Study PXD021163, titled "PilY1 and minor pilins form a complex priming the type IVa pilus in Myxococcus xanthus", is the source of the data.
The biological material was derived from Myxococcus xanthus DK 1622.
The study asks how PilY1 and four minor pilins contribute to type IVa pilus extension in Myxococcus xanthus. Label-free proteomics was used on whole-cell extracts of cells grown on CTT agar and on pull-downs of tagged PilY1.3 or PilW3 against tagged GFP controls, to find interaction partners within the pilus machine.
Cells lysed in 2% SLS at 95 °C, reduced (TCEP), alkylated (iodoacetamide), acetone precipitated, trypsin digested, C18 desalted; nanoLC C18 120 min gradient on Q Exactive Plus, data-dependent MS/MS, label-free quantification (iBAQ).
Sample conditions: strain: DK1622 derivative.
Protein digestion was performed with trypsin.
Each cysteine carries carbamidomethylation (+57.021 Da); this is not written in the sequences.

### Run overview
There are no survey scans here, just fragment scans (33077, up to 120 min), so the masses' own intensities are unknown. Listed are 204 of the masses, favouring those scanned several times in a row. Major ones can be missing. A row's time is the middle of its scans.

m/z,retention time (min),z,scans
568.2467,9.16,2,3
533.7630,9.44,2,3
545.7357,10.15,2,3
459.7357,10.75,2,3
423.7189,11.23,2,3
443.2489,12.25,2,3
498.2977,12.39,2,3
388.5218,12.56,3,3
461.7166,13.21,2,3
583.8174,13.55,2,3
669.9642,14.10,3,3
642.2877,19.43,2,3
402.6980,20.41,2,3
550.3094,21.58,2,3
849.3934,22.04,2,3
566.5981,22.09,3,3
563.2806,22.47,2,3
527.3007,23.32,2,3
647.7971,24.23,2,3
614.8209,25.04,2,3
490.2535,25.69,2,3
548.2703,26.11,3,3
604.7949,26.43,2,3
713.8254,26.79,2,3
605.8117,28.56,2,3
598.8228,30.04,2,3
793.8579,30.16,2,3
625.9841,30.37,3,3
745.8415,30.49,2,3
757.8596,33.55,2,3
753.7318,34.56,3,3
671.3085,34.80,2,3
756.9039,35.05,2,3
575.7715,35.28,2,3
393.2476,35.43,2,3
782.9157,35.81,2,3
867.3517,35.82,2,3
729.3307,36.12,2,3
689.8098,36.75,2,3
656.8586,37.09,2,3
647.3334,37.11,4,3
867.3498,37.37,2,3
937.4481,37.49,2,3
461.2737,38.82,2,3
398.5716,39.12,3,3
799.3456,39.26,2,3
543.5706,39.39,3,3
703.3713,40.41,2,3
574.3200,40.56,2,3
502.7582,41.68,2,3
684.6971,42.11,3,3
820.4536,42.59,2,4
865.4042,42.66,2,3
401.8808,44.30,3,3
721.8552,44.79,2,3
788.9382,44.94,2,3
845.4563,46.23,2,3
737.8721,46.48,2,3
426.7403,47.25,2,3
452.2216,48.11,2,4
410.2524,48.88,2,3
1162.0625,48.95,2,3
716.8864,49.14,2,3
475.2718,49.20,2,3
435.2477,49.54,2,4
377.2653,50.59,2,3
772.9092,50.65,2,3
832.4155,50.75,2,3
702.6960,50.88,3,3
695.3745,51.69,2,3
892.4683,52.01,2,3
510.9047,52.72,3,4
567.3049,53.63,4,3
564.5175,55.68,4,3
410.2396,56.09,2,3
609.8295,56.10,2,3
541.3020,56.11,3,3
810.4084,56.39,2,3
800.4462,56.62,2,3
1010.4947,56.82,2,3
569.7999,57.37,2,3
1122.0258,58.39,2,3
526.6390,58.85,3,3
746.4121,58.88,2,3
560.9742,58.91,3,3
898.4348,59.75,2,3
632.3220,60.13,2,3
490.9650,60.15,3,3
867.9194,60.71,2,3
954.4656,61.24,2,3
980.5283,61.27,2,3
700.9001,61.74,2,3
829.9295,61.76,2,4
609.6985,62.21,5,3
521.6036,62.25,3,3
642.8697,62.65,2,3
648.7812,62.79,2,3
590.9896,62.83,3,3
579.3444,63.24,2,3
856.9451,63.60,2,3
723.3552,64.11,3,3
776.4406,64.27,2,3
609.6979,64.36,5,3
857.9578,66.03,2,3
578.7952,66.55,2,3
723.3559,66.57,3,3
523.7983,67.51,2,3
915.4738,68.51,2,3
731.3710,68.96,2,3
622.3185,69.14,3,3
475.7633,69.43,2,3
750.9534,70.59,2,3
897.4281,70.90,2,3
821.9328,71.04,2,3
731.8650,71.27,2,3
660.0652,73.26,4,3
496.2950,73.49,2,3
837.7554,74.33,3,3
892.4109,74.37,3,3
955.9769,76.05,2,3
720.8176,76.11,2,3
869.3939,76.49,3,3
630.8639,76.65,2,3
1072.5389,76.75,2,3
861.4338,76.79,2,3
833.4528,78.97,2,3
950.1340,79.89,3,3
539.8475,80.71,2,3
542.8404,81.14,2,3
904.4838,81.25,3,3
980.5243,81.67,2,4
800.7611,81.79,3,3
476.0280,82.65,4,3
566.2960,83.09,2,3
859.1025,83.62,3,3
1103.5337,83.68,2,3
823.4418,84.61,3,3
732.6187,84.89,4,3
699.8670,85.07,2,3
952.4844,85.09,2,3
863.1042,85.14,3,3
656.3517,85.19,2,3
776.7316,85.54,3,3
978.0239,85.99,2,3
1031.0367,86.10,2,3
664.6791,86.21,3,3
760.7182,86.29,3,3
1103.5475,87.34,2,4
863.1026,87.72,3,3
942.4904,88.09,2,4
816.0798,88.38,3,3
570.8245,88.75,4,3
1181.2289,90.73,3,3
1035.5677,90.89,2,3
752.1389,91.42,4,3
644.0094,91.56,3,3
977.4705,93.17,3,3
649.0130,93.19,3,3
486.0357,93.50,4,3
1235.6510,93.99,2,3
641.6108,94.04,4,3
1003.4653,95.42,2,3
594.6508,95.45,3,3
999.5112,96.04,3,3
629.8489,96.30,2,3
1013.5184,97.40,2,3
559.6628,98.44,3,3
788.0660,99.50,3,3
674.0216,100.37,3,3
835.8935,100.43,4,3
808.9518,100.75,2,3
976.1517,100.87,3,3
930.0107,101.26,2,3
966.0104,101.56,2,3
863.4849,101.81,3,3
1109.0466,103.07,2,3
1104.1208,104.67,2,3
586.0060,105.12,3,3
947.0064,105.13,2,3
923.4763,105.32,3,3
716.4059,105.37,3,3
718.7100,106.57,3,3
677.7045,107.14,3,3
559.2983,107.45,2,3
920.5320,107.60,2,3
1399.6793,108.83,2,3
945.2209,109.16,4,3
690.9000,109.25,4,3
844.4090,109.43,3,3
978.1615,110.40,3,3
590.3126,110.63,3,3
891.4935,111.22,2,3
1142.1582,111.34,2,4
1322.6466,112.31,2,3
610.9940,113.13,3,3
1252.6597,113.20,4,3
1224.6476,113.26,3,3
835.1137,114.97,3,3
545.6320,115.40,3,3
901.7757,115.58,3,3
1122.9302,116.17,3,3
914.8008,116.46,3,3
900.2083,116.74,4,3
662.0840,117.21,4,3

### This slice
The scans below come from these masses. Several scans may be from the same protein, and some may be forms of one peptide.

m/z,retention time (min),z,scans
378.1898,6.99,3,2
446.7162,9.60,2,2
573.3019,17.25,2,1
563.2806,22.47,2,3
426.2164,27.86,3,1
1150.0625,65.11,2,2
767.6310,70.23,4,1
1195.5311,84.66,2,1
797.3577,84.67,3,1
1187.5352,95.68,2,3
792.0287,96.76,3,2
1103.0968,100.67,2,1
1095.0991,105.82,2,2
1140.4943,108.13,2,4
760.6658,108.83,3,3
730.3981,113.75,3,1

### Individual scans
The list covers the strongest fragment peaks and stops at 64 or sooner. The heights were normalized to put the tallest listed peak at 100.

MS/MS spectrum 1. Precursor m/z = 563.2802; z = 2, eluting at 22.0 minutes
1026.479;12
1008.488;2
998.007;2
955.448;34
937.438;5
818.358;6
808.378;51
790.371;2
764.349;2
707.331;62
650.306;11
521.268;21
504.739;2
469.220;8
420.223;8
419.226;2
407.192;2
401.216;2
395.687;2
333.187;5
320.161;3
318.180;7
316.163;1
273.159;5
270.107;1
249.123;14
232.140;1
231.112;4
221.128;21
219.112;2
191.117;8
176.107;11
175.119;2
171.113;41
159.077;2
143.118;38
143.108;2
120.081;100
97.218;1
Assignment: VAFTGETSTGR
How sure: 99%
From: Aldehyde dehydrogenase family protein (MXAN_5040, Q1D2C8)
Marked peaks:
  120.081 Imm-F
  143.118 a2+
  159.077 int. TG
  171.113 b2+
  175.119 y1+
  191.117 int. AF-CO
  219.112 int. AF
  221.128 int. FT-CO
  231.112 int. FT-H2O
  232.140 y2+
  249.123 int. FT
  316.163 y3-NH3+
  318.180 b3+
  320.161 int. AFT
  333.187 y3+
  395.687 y8-H2O++
  401.216 b4-H2O+
  419.226 b4+
  420.223 y4+
  469.220 y9-H2O++
  504.739 y10-H2O++
  521.268 y5+
  650.306 y6+
  707.331 y7+
  790.371 y8-H2O+
  808.378 y8+
  937.438 y9-H2O+
  955.448 y9+
  1026.479 y10+

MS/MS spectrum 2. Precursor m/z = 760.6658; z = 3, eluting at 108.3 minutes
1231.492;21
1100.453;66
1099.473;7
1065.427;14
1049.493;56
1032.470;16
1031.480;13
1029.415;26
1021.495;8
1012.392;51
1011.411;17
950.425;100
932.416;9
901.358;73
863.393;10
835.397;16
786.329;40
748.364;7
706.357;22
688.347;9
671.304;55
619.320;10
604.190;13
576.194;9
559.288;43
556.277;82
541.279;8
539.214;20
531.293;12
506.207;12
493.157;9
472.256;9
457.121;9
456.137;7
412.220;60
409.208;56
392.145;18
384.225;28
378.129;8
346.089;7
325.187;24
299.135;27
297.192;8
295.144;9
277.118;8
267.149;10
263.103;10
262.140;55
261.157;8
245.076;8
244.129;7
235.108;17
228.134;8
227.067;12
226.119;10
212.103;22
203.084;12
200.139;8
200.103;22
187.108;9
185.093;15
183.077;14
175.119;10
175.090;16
Assignment: SPNIFFEDVMAQDDDFFDK
How sure: 99%
From: Aldehyde dehydrogenase family protein (MXAN_5040, Q1D2C8)
Marked peaks:
  175.090 int. MA-CO
  185.093 b2+
  200.103 int. AQ
  200.139 int. NI-CO
  203.084 int. MA
  212.103 int. PN
  227.067 int. ED-H2O
  228.134 int. NI
  235.108 int. DF-CO
  244.129 y2-H2O+
  245.076 int. ED
  262.140 y2+
  263.103 int. DF
  267.149 int. FF-CO
  277.118 int. FE
  295.144 int. FF
  299.135 b3+
  325.187 int. PNI
  346.089 int. DDD
  378.129 int. DDF
  384.225 a4+
  392.145 int. FED
  409.208 y3+
  412.220 b4+
  472.256 int. PNIF
  493.157 int. DDDF
  506.207 y8-H2O++
  531.293 a5+
  539.214 int. FFED
  541.279 b5-H2O+
  556.277 y4+
  559.288 b5+
  619.320 int. PNIFF
  671.304 y5+
  688.347 b6-H2O+
  706.357 b6+
  748.364 int. PNIFFE
  786.329 y6+
  835.397 b7+
  901.358 y7+
  932.416 b8-H2O+
  950.425 b8+
  1011.411 y8-H2O+
  1012.392 y8-NH3+
  1021.495 a9+
  1029.415 y8+
  1031.480 b9-H2O+
  1032.470 b9-NH3+
  1049.493 b9+
  1100.453 y9+
  1231.492 y10+

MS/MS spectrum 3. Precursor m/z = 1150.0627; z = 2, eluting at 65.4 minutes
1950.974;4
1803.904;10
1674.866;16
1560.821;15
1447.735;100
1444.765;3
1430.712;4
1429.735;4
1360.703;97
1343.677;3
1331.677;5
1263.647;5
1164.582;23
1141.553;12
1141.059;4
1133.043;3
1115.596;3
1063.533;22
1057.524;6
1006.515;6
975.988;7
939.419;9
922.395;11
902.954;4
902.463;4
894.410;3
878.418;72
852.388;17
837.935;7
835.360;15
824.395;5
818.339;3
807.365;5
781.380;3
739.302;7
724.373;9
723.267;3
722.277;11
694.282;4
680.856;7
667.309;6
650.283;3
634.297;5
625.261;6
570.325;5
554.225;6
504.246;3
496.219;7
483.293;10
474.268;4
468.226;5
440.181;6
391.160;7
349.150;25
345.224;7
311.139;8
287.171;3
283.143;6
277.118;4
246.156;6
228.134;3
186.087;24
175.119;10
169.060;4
Assignment: GQYFENISPVTGKPFCEVAR
How sure: 99%
From: Aldehyde dehydrogenase family protein (MXAN_5040, Q1D2C8)
Marked peaks:
  169.060 b2-NH3+
  175.119 y1+
  186.087 b2+
  228.134 int. NI
  246.156 y2+
  277.118 int. FE
  283.143 int. YF-CO
  287.171 int. TGK
  311.139 int. YF
  345.224 y3+
  349.150 b3+
  391.160 int. FEN
  440.181 int. YFE
  468.226 a4+
  474.268 y4+
  483.293 int. PVTGK
  496.219 b4+
  504.246 int. FENI
  554.225 int. YFEN
  625.261 b5+
  634.297 y5+
  680.856 y12++
  722.277 b6-NH3+
  724.373 y13++
  739.302 b6+
  824.395 a7+
  835.360 b7-NH3+
  837.935 y15++
  852.388 b7+
  878.418 y7+
  902.463 y16++
  922.395 b8-NH3+
  939.419 b8+
  975.988 y17++
  1006.515 y8+
  1057.524 y18++
  1063.533 y9+
  1141.059 p-H2O++
  1141.553 p-NH3++
  1164.582 y10+
  1263.647 y11+
  1343.677 y12-NH3+
  1360.703 y12+
  1429.735 y13-H2O+
  1430.712 y13-NH3+
  1447.735 y13+
  1560.821 y14+
  1674.866 y15+
  1803.904 y16+
  1950.974 y17+

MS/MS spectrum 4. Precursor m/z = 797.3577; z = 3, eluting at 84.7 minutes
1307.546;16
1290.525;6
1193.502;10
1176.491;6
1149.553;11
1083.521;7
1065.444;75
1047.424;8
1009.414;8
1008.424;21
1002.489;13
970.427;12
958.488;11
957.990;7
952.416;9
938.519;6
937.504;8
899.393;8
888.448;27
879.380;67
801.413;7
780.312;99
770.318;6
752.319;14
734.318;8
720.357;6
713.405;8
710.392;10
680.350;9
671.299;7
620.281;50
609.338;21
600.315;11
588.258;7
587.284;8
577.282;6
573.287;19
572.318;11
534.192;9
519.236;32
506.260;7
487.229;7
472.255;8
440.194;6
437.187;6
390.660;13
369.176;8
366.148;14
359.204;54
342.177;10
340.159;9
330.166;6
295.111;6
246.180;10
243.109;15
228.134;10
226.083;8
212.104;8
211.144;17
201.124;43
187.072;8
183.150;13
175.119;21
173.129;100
Assignment: SLEGFAM(+15.99)FALNQGEVCTCPSR
How sure: 99%
From: Aldehyde dehydrogenase family protein (MXAN_5040, Q1D2C8)
Marked peaks:
  173.129 a2+
  175.119 y1+
  187.072 int. EG
  201.124 b2+
  228.134 int. LN
  243.109 int. NQ
  295.111 int. M(+15.99)F
  330.166 b3+
  342.177 y3-NH3+
  359.204 y3+
  366.148 int. FAM(+15.99)
  369.176 b4-H2O+
  390.660 y6++
  437.187 int. AM(+15.99)FA
  440.194 y7++
  519.236 y4+
  587.284 b6-H2O+
  620.281 y5+
  734.318 b7-H2O+
  780.312 y6+
  879.380 y7+
  899.393 b8+
  952.416 b9-H2O+
  970.427 b9+
  1008.424 y8+
  1065.444 y9+
  1083.521 b10+
  1193.502 y10+
  1290.525 y11-NH3+
  1307.546 y11+

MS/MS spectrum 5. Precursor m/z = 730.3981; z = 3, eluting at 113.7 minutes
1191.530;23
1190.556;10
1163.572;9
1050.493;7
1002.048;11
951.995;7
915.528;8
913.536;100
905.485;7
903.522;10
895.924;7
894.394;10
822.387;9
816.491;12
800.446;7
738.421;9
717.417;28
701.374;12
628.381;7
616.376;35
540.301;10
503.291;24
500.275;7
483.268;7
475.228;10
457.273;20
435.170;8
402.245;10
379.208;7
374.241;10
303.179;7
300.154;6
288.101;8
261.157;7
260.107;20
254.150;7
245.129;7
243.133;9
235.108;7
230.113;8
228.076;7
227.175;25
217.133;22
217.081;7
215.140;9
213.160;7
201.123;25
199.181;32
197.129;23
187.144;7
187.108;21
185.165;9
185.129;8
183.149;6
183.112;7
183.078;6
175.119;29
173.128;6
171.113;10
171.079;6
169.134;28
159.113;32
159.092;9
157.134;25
Assignment: LIMQYASENLIPVTLELGGK
How sure: 99%
From: Aldehyde dehydrogenase family protein (MXAN_5040, Q1D2C8)
Marked peaks:
  187.108 y2-NH3+
  199.181 a2+
  227.175 b2+
  261.157 y3+
  300.154 int. ELG
  374.241 y4+
  457.273 y9++
  503.291 y5+
  540.301 int. PVTLE
  616.376 y6+
  717.417 y7+
  816.491 y8+
  913.536 y9+
  1050.493 b9+
  1163.572 b10+

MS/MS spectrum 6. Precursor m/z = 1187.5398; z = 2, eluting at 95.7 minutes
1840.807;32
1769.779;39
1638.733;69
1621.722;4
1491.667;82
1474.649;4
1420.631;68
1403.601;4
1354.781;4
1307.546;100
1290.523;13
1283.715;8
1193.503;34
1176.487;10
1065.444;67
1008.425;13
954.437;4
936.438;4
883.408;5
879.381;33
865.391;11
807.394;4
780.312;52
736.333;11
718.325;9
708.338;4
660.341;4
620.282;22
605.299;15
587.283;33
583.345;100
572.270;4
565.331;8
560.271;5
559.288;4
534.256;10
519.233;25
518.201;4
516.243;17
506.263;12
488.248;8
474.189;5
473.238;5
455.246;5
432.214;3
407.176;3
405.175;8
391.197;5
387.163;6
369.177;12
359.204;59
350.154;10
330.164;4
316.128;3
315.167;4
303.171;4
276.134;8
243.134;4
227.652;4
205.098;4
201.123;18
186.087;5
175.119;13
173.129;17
Against scan 4, the neutral mass is about 15.99 Da lighter. The peaks in common include that scan's y4+, y5+, y6+, y7+, y8+, y9+, y10+ and y11+. Moved by the same mass: that scan's b8+ to 883.408, b9+ to 954.437.
Assignment: SLEGFAMFALNQGEVCTCPSR
How sure: 99%
From: Aldehyde dehydrogenase family protein (MXAN_5040, Q1D2C8)
Marked peaks:
  173.129 a2+
  175.119 y1+
  186.087 int. QG
  201.123 b2+
  205.098 int. GF
  243.134 int. LE
  276.134 int. GFA
  330.164 b3+
  350.154 int. FAM
  359.204 y3+
  369.177 b4-H2O+
  405.175 int. EGFA
  407.176 int. GFAM
  506.263 a5+
  516.243 b5-H2O+
  519.233 y4+
  534.256 b5+
  587.283 b6-H2O+
  620.282 y5+
  708.338 a7+
  718.325 b7-H2O+
  736.333 b7+
  780.312 y6+
  865.391 b8-H2O+
  879.381 y7+
  883.408 b8+
  954.437 b9+
  1008.425 y8+
  1065.444 y9+
  1176.487 y10-NH3+
  1193.503 y10+
  1290.523 y11-NH3+
  1307.546 y11+
  1403.601 y12-NH3+
  1420.631 y12+
  1474.649 y13-NH3+
  1491.667 y13+
  1621.722 y14-NH3+
  1638.733 y14+
  1769.779 y15+
  1840.807 y16+

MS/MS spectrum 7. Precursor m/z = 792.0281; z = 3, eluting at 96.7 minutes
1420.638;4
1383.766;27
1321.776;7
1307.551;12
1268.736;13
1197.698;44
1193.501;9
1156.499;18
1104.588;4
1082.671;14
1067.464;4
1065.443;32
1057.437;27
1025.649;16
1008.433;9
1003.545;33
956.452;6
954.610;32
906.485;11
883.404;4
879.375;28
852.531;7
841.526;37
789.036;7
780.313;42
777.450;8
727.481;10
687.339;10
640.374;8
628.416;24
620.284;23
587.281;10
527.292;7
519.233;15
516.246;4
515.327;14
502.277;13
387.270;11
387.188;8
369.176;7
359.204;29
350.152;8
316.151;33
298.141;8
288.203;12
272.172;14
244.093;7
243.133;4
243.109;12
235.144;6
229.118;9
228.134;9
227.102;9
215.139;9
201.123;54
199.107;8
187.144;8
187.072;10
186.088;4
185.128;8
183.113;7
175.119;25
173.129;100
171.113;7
The same neutral mass as scan 6, at another charge. The peaks in common include that scan's y5+, y6+, y7+, y8+, y9+, y10+, y11+ and y12+.
Assignment: SLEGFAMFALNQGEVCTCPSR
How sure: 99%
From: Aldehyde dehydrogenase family protein (MXAN_5040, Q1D2C8)
Marked peaks:
  173.129 a2+
  175.119 y1+
  183.113 b2-H2O+
  185.128 int. AL
  186.088 int. QG
  187.072 int. EG
  201.123 b2+
  215.139 int. LE-CO
  228.134 int. LN
  229.118 int. EV
  243.109 int. NQ
  243.133 int. LE
  350.152 int. FAM
  359.204 y3+
  369.176 b4-H2O+
  387.188 b4+
  516.246 b5-H2O+
  519.233 y4+
  587.281 b6-H2O+
  620.284 y5+
  780.313 y6+
  879.375 y7+
  883.404 b8+
  1008.433 y8+
  1065.443 y9+
  1193.501 y10+
  1307.551 y11+
  1420.638 y12+

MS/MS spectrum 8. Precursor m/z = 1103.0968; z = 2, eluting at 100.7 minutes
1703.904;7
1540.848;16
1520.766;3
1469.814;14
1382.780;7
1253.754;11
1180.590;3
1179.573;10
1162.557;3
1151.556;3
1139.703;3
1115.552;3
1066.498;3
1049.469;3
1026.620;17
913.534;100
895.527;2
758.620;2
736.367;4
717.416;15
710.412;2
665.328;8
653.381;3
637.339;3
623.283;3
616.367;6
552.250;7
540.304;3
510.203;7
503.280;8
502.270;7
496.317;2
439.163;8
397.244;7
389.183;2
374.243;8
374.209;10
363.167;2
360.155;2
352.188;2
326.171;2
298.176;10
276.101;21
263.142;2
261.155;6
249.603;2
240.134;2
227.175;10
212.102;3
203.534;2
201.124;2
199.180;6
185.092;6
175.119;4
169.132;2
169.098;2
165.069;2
Against scan 5, the neutral mass is about 16.01 Da heavier. Recurring here: scan 5's b2+, y3+, y4+, y5+, y6+, y7+ and y9+. Shifted by that mass: scan 5's b9+ to 1066.498, b10+ to 1179.573.
Assignment: LIM(+15.99)QYASENLIPVTLELGGK
How sure: 99%
From: Aldehyde dehydrogenase family protein (MXAN_5040, Q1D2C8)
Marked peaks:
  199.180 a2+
  201.124 int. VT
  227.175 b2+
  261.155 y3+
  276.101 int. M(+15.99)Q
  298.176 int. PVT
  363.167 int. QYA
  374.209 b3+
  374.243 y4+
  389.183 int. IM(+15.99)Q
  439.163 int. M(+15.99)QY
  502.270 b4+
  503.280 y5+
  510.203 int. M(+15.99)QYA
  540.304 int. PVTLE
  552.250 int. IM(+15.99)QY
  616.367 y6+
  637.339 a5+
  653.381 int. PVTLEL
  665.328 b5+
  717.416 y7+
  736.367 b6+
  895.527 y9-H2O+
  913.534 y9+
  1026.620 y10+
  1049.469 b9-NH3+
  1066.498 b9+
  1139.703 y11+
  1162.557 b10-NH3+
  1179.573 b10+
  1253.754 y12+
  1382.780 y13+
  1469.814 y14+
  1540.848 y15+
  1703.904 y16+

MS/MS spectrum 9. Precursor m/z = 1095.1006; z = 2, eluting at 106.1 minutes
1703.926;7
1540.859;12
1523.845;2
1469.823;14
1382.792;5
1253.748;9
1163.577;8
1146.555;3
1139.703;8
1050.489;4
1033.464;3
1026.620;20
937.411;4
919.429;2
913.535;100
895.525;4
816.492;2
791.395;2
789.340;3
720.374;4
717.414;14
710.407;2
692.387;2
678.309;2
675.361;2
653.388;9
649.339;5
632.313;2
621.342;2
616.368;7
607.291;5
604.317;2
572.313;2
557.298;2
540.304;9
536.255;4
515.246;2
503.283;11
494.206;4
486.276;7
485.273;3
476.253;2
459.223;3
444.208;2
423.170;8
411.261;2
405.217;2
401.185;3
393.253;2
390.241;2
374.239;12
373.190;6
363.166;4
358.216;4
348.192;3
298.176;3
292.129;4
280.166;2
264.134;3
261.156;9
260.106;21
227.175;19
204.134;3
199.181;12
The same neutral mass as scan 5, in a different charge state, but 8 min earlier. Recurring here: that scan's b9+, b10+, y3+, y4+, y5+, y6+, y7+ and y9+.
Assignment: LIMQYASENLIPVTLELGGK
How sure: 99%
From: Aldehyde dehydrogenase family protein (MXAN_5040, Q1D2C8)
Marked peaks:
  199.181 a2+
  204.134 y2+
  227.175 b2+
  260.106 int. MQ
  261.156 y3+
  264.134 int. QY-CO
  280.166 int. PVT-H2O
  292.129 int. QY
  298.176 int. PVT
  358.216 b3+
  363.166 int. QYA
  373.190 int. IMQ
  374.239 y4+
  411.261 int. IPVT
  423.170 int. MQY
  444.208 int. SENL
  485.273 y5-H2O+
  486.276 b4+
  494.206 int. MQYA
  503.283 y5+
  536.255 int. IMQY
  540.304 int. PVTLE
  616.368 y6+
  621.342 a5+
  632.313 b5-NH3+
  649.339 b5+
  653.388 int. PVTLEL
  717.414 y7+
  720.374 b6+
  895.525 y9-H2O+
  913.535 y9+
  919.429 b8-NH3+
  1026.620 y10+
  1033.464 b9-NH3+
  1050.489 b9+
  1139.703 y11+
  1146.555 b10-NH3+
  1163.577 b10+
  1253.748 y12+
  1382.792 y13+
  1469.823 y14+
  1523.845 y15-NH3+
  1540.859 y15+
  1703.926 y16+

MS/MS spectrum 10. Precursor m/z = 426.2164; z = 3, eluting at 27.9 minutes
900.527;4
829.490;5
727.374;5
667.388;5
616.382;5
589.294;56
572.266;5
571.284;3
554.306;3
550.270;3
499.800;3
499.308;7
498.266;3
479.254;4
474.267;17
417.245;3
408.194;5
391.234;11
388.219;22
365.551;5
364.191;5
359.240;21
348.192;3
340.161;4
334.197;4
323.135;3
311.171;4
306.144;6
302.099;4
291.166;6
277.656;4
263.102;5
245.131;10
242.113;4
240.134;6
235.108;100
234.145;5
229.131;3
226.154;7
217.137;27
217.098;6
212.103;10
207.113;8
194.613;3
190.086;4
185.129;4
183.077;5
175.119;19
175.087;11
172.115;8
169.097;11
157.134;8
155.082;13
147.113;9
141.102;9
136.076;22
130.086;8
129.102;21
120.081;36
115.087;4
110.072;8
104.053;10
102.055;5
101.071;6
Assignment: MIYAAPNQPGSK
How sure: 99%
From: Aldehyde dehydrogenase family protein (MXAN_5040, Q1D2C8)
Marked peaks:
  101.071 Imm-Q
  104.053 Imm-M
  129.102 y1-H2O+
  130.086 y1-NH3+
  136.076 Imm-Y
  147.113 y1+
  194.613 y4++
  217.137 a2+
  234.145 y2+
  240.134 int. AAP
  242.113 int. PGS
  245.131 b2+
  291.166 y3+
  306.144 int. YAA
  340.161 int. PNQ
  348.192 int. IYA
  364.191 y7++
  388.219 y4+
  408.194 b3+
  498.266 y5-H2O+
  550.270 b5+
  727.374 y7+

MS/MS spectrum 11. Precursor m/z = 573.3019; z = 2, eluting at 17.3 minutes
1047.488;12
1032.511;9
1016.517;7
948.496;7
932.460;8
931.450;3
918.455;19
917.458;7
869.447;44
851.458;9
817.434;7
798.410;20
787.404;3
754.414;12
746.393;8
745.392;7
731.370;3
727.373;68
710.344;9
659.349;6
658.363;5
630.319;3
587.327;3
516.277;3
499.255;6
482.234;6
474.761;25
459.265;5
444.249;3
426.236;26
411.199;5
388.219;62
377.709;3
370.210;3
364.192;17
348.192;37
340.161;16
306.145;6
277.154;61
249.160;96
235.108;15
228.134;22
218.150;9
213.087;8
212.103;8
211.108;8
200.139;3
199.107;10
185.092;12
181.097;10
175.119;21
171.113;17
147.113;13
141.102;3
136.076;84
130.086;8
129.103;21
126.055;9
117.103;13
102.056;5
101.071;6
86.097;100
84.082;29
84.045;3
Against scan 10, the neutral mass is about 131.04 Da lighter. Shared peaks include that scan's y1+, y4+, y7+ and y7++. Moved by the same mass: scan 10's b3+ to 277.154 (b2+ here).
Assignment: IYAAPNQPGSK
How sure: 99%
From: Aldehyde dehydrogenase family protein (MXAN_5040, Q1D2C8)
Marked peaks:
  84.045 Imm-Q-NH3
  84.082 Imm-K-NH3
  86.097 Imm-L/I
  101.071 Imm-Q
  129.103 y1-H2O+
  130.086 y1-NH3+
  136.076 Imm-Y
  147.113 y1+
  212.103 int. PN
  235.108 int. YA
  249.160 a2+
  277.154 b2+
  306.145 int. YAA
  340.161 int. PNQ
  348.192 b3+
  364.192 y7++
  370.210 y4-H2O+
  388.219 y4+
  411.199 int. APNQ
  499.255 y5-NH3+
  516.277 b5+
  630.319 b6+
  710.344 y7-NH3+
  727.373 y7+
  798.410 y8+
  869.447 y9+
  1032.511 y10+
Looks chimeric with: VQMQAQGQVR, charge 2, m/z 572.80; its peaks: y1+ 175.119, b2+ 228.134, y4+ 459.265, y5+ 587.327, y6+ 658.363, y8+ 917.458

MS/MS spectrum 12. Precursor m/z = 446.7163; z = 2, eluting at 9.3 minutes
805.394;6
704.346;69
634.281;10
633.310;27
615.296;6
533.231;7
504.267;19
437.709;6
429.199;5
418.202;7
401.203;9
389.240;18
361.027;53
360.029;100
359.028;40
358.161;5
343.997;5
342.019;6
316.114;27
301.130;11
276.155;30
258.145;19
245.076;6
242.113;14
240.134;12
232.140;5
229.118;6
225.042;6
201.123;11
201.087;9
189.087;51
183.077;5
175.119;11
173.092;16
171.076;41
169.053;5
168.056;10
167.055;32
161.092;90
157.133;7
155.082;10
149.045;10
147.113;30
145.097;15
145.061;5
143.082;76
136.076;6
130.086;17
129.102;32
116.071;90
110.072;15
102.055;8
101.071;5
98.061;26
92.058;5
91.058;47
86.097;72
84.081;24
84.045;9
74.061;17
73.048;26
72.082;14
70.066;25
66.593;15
Assignment: STAEDIEK
How sure: 99%
From: Aldehyde dehydrogenase family protein (MXAN_5040, Q1D2C8)
Marked peaks:
  74.061 Imm-T
  84.045 Imm-E-H2O
  84.081 Imm-K-NH3
  86.097 Imm-L/I
  102.055 Imm-E
  129.102 y1-H2O+
  130.086 y1-NH3+
  147.113 y1+
  161.092 a2+
  171.076 b2-H2O+
  189.087 b2+
  242.113 b3-H2O+
  258.145 y2-H2O+
  276.155 y2+
  316.114 int. AED
  358.161 int. EDI
  389.240 y3+
  429.199 int. AEDI
  437.709 p-H2O++
  504.267 y4+
  615.296 y5-H2O+
  633.310 y5+
  704.346 y6+
  805.394 y7+

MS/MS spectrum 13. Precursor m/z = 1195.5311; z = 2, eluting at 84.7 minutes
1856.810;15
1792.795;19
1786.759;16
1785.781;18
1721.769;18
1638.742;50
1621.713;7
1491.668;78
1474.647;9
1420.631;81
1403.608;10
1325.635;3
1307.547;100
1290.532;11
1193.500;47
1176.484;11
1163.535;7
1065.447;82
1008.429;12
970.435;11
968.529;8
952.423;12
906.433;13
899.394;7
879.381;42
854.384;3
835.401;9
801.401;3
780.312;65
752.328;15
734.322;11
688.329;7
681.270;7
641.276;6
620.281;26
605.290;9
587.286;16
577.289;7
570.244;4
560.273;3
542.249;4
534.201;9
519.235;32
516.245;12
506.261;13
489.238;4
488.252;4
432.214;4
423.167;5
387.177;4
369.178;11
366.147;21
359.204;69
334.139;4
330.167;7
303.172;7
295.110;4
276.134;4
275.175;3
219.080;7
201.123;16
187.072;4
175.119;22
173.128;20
The same neutral mass as scan 4, in a different charge state and at about the same time. Shared peaks include scan 4's y4+, y5+, y6+, y7+, y8+, y9+, y10+ and y11+.
Assignment: SLEGFAM(+15.99)FALNQGEVCTCPSR
How sure: 99%
From: Aldehyde dehydrogenase family protein (MXAN_5040, Q1D2C8)
Marked peaks:
  173.128 a2+
  175.119 y1+
  187.072 int. EG
  201.123 b2+
  219.080 int. AM(+15.99)
  276.134 int. GFA
  295.110 int. M(+15.99)F
  330.167 b3+
  334.139 int. EGF
  359.204 y3+
  366.147 int. FAM(+15.99)
  369.178 b4-H2O+
  423.167 int. GFAM(+15.99)
  516.245 b5-H2O+
  519.235 y4+
  587.286 b6-H2O+
  605.290 b6+
  620.281 y5+
  688.329 b7-CH4SO+
  734.322 b7-H2O+
  752.328 b7+
  780.312 y6+
  835.401 b8-CH4SO+
  879.381 y7+
  899.394 b8+
  906.433 b9-CH4SO+
  952.423 b9-H2O+
  970.435 b9+
  1008.429 y8+
  1065.447 y9+
  1163.535 p-CH4SO++
  1176.484 y10-NH3+
  1193.500 y10+
  1290.532 y11-NH3+
  1307.547 y11+
  1403.608 y12-NH3+
  1420.631 y12+
  1474.647 y13-NH3+
  1491.668 y13+
  1621.713 y14-NH3+
  1638.742 y14+
  1721.769 y15-CH4SO+
  1785.781 y15+
  1856.810 y16+

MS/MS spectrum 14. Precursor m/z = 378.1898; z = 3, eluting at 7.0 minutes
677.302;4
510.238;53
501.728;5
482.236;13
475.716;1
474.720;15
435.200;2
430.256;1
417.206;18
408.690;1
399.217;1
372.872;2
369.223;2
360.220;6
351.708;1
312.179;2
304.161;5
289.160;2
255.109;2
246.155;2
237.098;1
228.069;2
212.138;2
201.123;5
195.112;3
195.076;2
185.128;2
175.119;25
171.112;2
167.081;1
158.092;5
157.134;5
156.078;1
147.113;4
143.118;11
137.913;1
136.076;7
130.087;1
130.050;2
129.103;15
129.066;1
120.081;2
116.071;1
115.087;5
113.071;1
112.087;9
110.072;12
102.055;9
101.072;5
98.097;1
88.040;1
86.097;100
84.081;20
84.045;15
Assignment: IADRMEQNR
How sure: 99%
From: Aldehyde dehydrogenase family protein (MXAN_5040, Q1D2C8)
Marked peaks:
  84.045 Imm-E-H2O
  86.097 Imm-L/I
  88.040 Imm-D
  101.072 Imm-Q
  102.055 Imm-E
  112.087 Imm-R-NH3
  157.134 a2+
  158.092 y1-NH3+
  175.119 y1+
  185.128 b2+
  289.160 y2+
  408.690 y6-NH3++
  417.206 y6++
  474.720 y7++
  501.728 y8-NH3++
  510.238 y8++
  677.302 y5+

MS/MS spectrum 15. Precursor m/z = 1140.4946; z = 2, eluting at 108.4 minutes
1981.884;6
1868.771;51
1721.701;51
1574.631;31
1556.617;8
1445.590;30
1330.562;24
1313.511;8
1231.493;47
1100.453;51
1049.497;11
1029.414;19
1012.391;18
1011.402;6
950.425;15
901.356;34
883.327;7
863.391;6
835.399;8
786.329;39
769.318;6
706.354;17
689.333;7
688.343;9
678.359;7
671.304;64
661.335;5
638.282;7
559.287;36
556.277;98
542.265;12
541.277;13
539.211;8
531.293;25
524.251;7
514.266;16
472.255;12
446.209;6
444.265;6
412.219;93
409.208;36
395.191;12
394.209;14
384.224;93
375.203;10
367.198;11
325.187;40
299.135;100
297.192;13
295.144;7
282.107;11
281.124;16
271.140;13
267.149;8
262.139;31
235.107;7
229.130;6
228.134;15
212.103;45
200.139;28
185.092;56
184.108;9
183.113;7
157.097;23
Same neutral mass as scan 2, in a different charge state and at about the same time. Recurring here: that scan's y3+, y4+, y5+, y6+, y7+, y8+, y9+ and y10+.
Assignment: SPNIFFEDVMAQDDDFFDK
How sure: 99%
From: Aldehyde dehydrogenase family protein (MXAN_5040, Q1D2C8)
Marked peaks:
  157.097 a2+
  184.108 int. PN-CO
  185.092 b2+
  200.139 int. NI-CO
  212.103 int. PN
  228.134 int. NI
  262.139 y2+
  267.149 int. FF-CO
  271.140 a3+
  281.124 b3-H2O+
  282.107 b3-NH3+
  295.144 int. FF
  299.135 b3+
  325.187 int. PNI
  375.203 int. NIF
  384.224 a4+
  394.209 b4-H2O+
  395.191 b4-NH3+
  409.208 y3+
  412.219 b4+
  472.255 int. PNIF
  531.293 a5+
  539.211 int. FFED
  541.277 b5-H2O+
  542.265 b5-NH3+
  556.277 y4+
  559.287 b5+
  671.304 y5+
  678.359 a6+
  688.343 b6-H2O+
  689.333 b6-NH3+
  706.354 b6+
  786.329 y6+
  835.399 b7+
  901.356 y7+
  950.425 b8+
  1011.402 y8-H2O+
  1012.391 y8-NH3+
  1029.414 y8+
  1049.497 b9+
  1100.453 y9+
  1231.493 y10+
  1330.562 y11+
  1445.590 y12+
  1556.617 y13-H2O+
  1574.631 y13+
  1721.701 y14+
  1868.771 y15+

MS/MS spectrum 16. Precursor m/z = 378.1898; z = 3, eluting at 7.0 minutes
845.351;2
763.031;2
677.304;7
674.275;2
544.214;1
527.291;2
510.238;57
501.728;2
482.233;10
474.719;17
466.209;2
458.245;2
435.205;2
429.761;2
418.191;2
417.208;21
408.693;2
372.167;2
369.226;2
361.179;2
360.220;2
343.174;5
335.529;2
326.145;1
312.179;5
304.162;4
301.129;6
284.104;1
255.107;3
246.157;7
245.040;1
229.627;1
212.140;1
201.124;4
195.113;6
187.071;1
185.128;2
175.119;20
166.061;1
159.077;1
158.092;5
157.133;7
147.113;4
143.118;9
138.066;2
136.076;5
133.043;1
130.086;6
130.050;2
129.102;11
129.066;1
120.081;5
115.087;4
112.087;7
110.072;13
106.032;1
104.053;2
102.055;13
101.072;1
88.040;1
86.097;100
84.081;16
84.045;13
Same precursor as scan 14 and at about the same time. Recurring here: that scan's b2+, y1+, y5+, y6++, y7++ and y8++.
Assignment: IADRMEQNR
How sure: 99%
From: Aldehyde dehydrogenase family protein (MXAN_5040, Q1D2C8)
Marked peaks:
  84.045 Imm-E-H2O
  86.097 Imm-L/I
  88.040 Imm-D
  101.072 Imm-Q
  102.055 Imm-E
  104.053 Imm-M
  112.087 Imm-R-NH3
  157.133 a2+
  158.092 y1-NH3+
  159.077 int. AD-CO
  175.119 y1+
  185.128 b2+
  187.071 int. AD
  343.174 int. ADR
  408.693 y6-NH3++
  417.208 y6++
  466.209 y7-NH3++
  474.719 y7++
  501.728 y8-NH3++
  510.238 y8++
  677.304 y5+

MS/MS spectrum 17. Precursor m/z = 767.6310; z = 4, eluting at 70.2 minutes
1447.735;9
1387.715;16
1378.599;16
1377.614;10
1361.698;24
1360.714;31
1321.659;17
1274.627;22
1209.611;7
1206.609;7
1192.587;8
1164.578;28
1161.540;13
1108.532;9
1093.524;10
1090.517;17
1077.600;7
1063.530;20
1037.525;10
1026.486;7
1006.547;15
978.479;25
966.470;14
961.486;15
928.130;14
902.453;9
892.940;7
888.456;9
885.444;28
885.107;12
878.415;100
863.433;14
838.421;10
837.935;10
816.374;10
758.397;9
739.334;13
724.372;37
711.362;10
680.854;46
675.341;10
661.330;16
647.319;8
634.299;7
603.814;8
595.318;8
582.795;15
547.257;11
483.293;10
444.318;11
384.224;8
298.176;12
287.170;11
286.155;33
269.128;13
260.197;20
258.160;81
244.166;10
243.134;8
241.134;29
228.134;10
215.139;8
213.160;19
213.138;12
Compared with scan 3, this peptide measures about 768.38 Da heavier. Recurring here: that scan's y9+, y10+, y12+, y12++, y13+, y13++, y15++ and y16++.
Assignment: WVEPTRGQYFENISPVTGKPFCEVAR
How sure: 90%
From: Aldehyde dehydrogenase family protein (MXAN_5040, Q1D2C8)
Marked peaks:
  228.134 int. NI
  258.160 a2+
  286.155 b2+
  287.170 int. TGK
  298.176 int. ISP
  384.224 int. TGKP
  483.293 int. PVTGK
  582.795 y10++
  634.299 y5+
  680.854 y12++
  724.372 y13++
  837.935 y15++
  878.415 y7+
  885.107 y23+++
  885.444 y23+++ 13C
  902.453 y16++
  928.130 y24+++
  1063.530 y9+
  1164.578 y10+
  1360.714 y12+
  1447.735 y13+

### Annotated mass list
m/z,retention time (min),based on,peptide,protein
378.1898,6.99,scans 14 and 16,IADRMEQNR,Aldehyde dehydrogenase family protein (Q1D2C8)
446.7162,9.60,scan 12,STAEDIEK,Aldehyde dehydrogenase family protein (Q1D2C8)
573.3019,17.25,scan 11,IYAAPNQPGSK,Aldehyde dehydrogenase family protein (Q1D2C8)
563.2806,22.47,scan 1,VAFTGETSTGR,Aldehyde dehydrogenase family protein (Q1D2C8)
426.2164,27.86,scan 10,MIYAAPNQPGSK,Aldehyde dehydrogenase family protein (Q1D2C8)
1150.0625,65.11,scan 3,GQYFENISPVTGKPFCEVAR,Aldehyde dehydrogenase family protein (Q1D2C8)
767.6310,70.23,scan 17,WVEPTRGQYFENISPVTGKPFCEVAR,Aldehyde dehydrogenase family protein (Q1D2C8)
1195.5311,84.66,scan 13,SLEGFAM(+15.99)FALNQGEVCTCPSR,Aldehyde dehydrogenase family protein (Q1D2C8)
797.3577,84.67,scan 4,SLEGFAM(+15.99)FALNQGEVCTCPSR,Aldehyde dehydrogenase family protein (Q1D2C8)
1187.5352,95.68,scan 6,SLEGFAMFALNQGEVCTCPSR,Aldehyde dehydrogenase family protein (Q1D2C8)
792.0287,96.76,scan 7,SLEGFAMFALNQGEVCTCPSR,Aldehyde dehydrogenase family protein (Q1D2C8)
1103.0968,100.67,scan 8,LIM(+15.99)QYASENLIPVTLELGGK,Aldehyde dehydrogenase family protein (Q1D2C8)
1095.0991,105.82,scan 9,LIMQYASENLIPVTLELGGK,Aldehyde dehydrogenase family protein (Q1D2C8)
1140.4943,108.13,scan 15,SPNIFFEDVMAQDDDFFDK,Aldehyde dehydrogenase family protein (Q1D2C8)
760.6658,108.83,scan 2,SPNIFFEDVMAQDDDFFDK,Aldehyde dehydrogenase family protein (Q1D2C8)
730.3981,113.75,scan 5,LIMQYASENLIPVTLELGGK,Aldehyde dehydrogenase family protein (Q1D2C8)

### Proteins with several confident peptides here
- Scans 1, 2, 3, 4, 5, 6, 7, 8, 9, 10, 11, 12, 13, 14, 15, 16 and 17: 10 peptides of Aldehyde dehydrogenase family protein (MXAN_5040, Q1D2C8). These scans cover residues 1-12, 27-60, 87-95 and 236-306 of its 506 residues.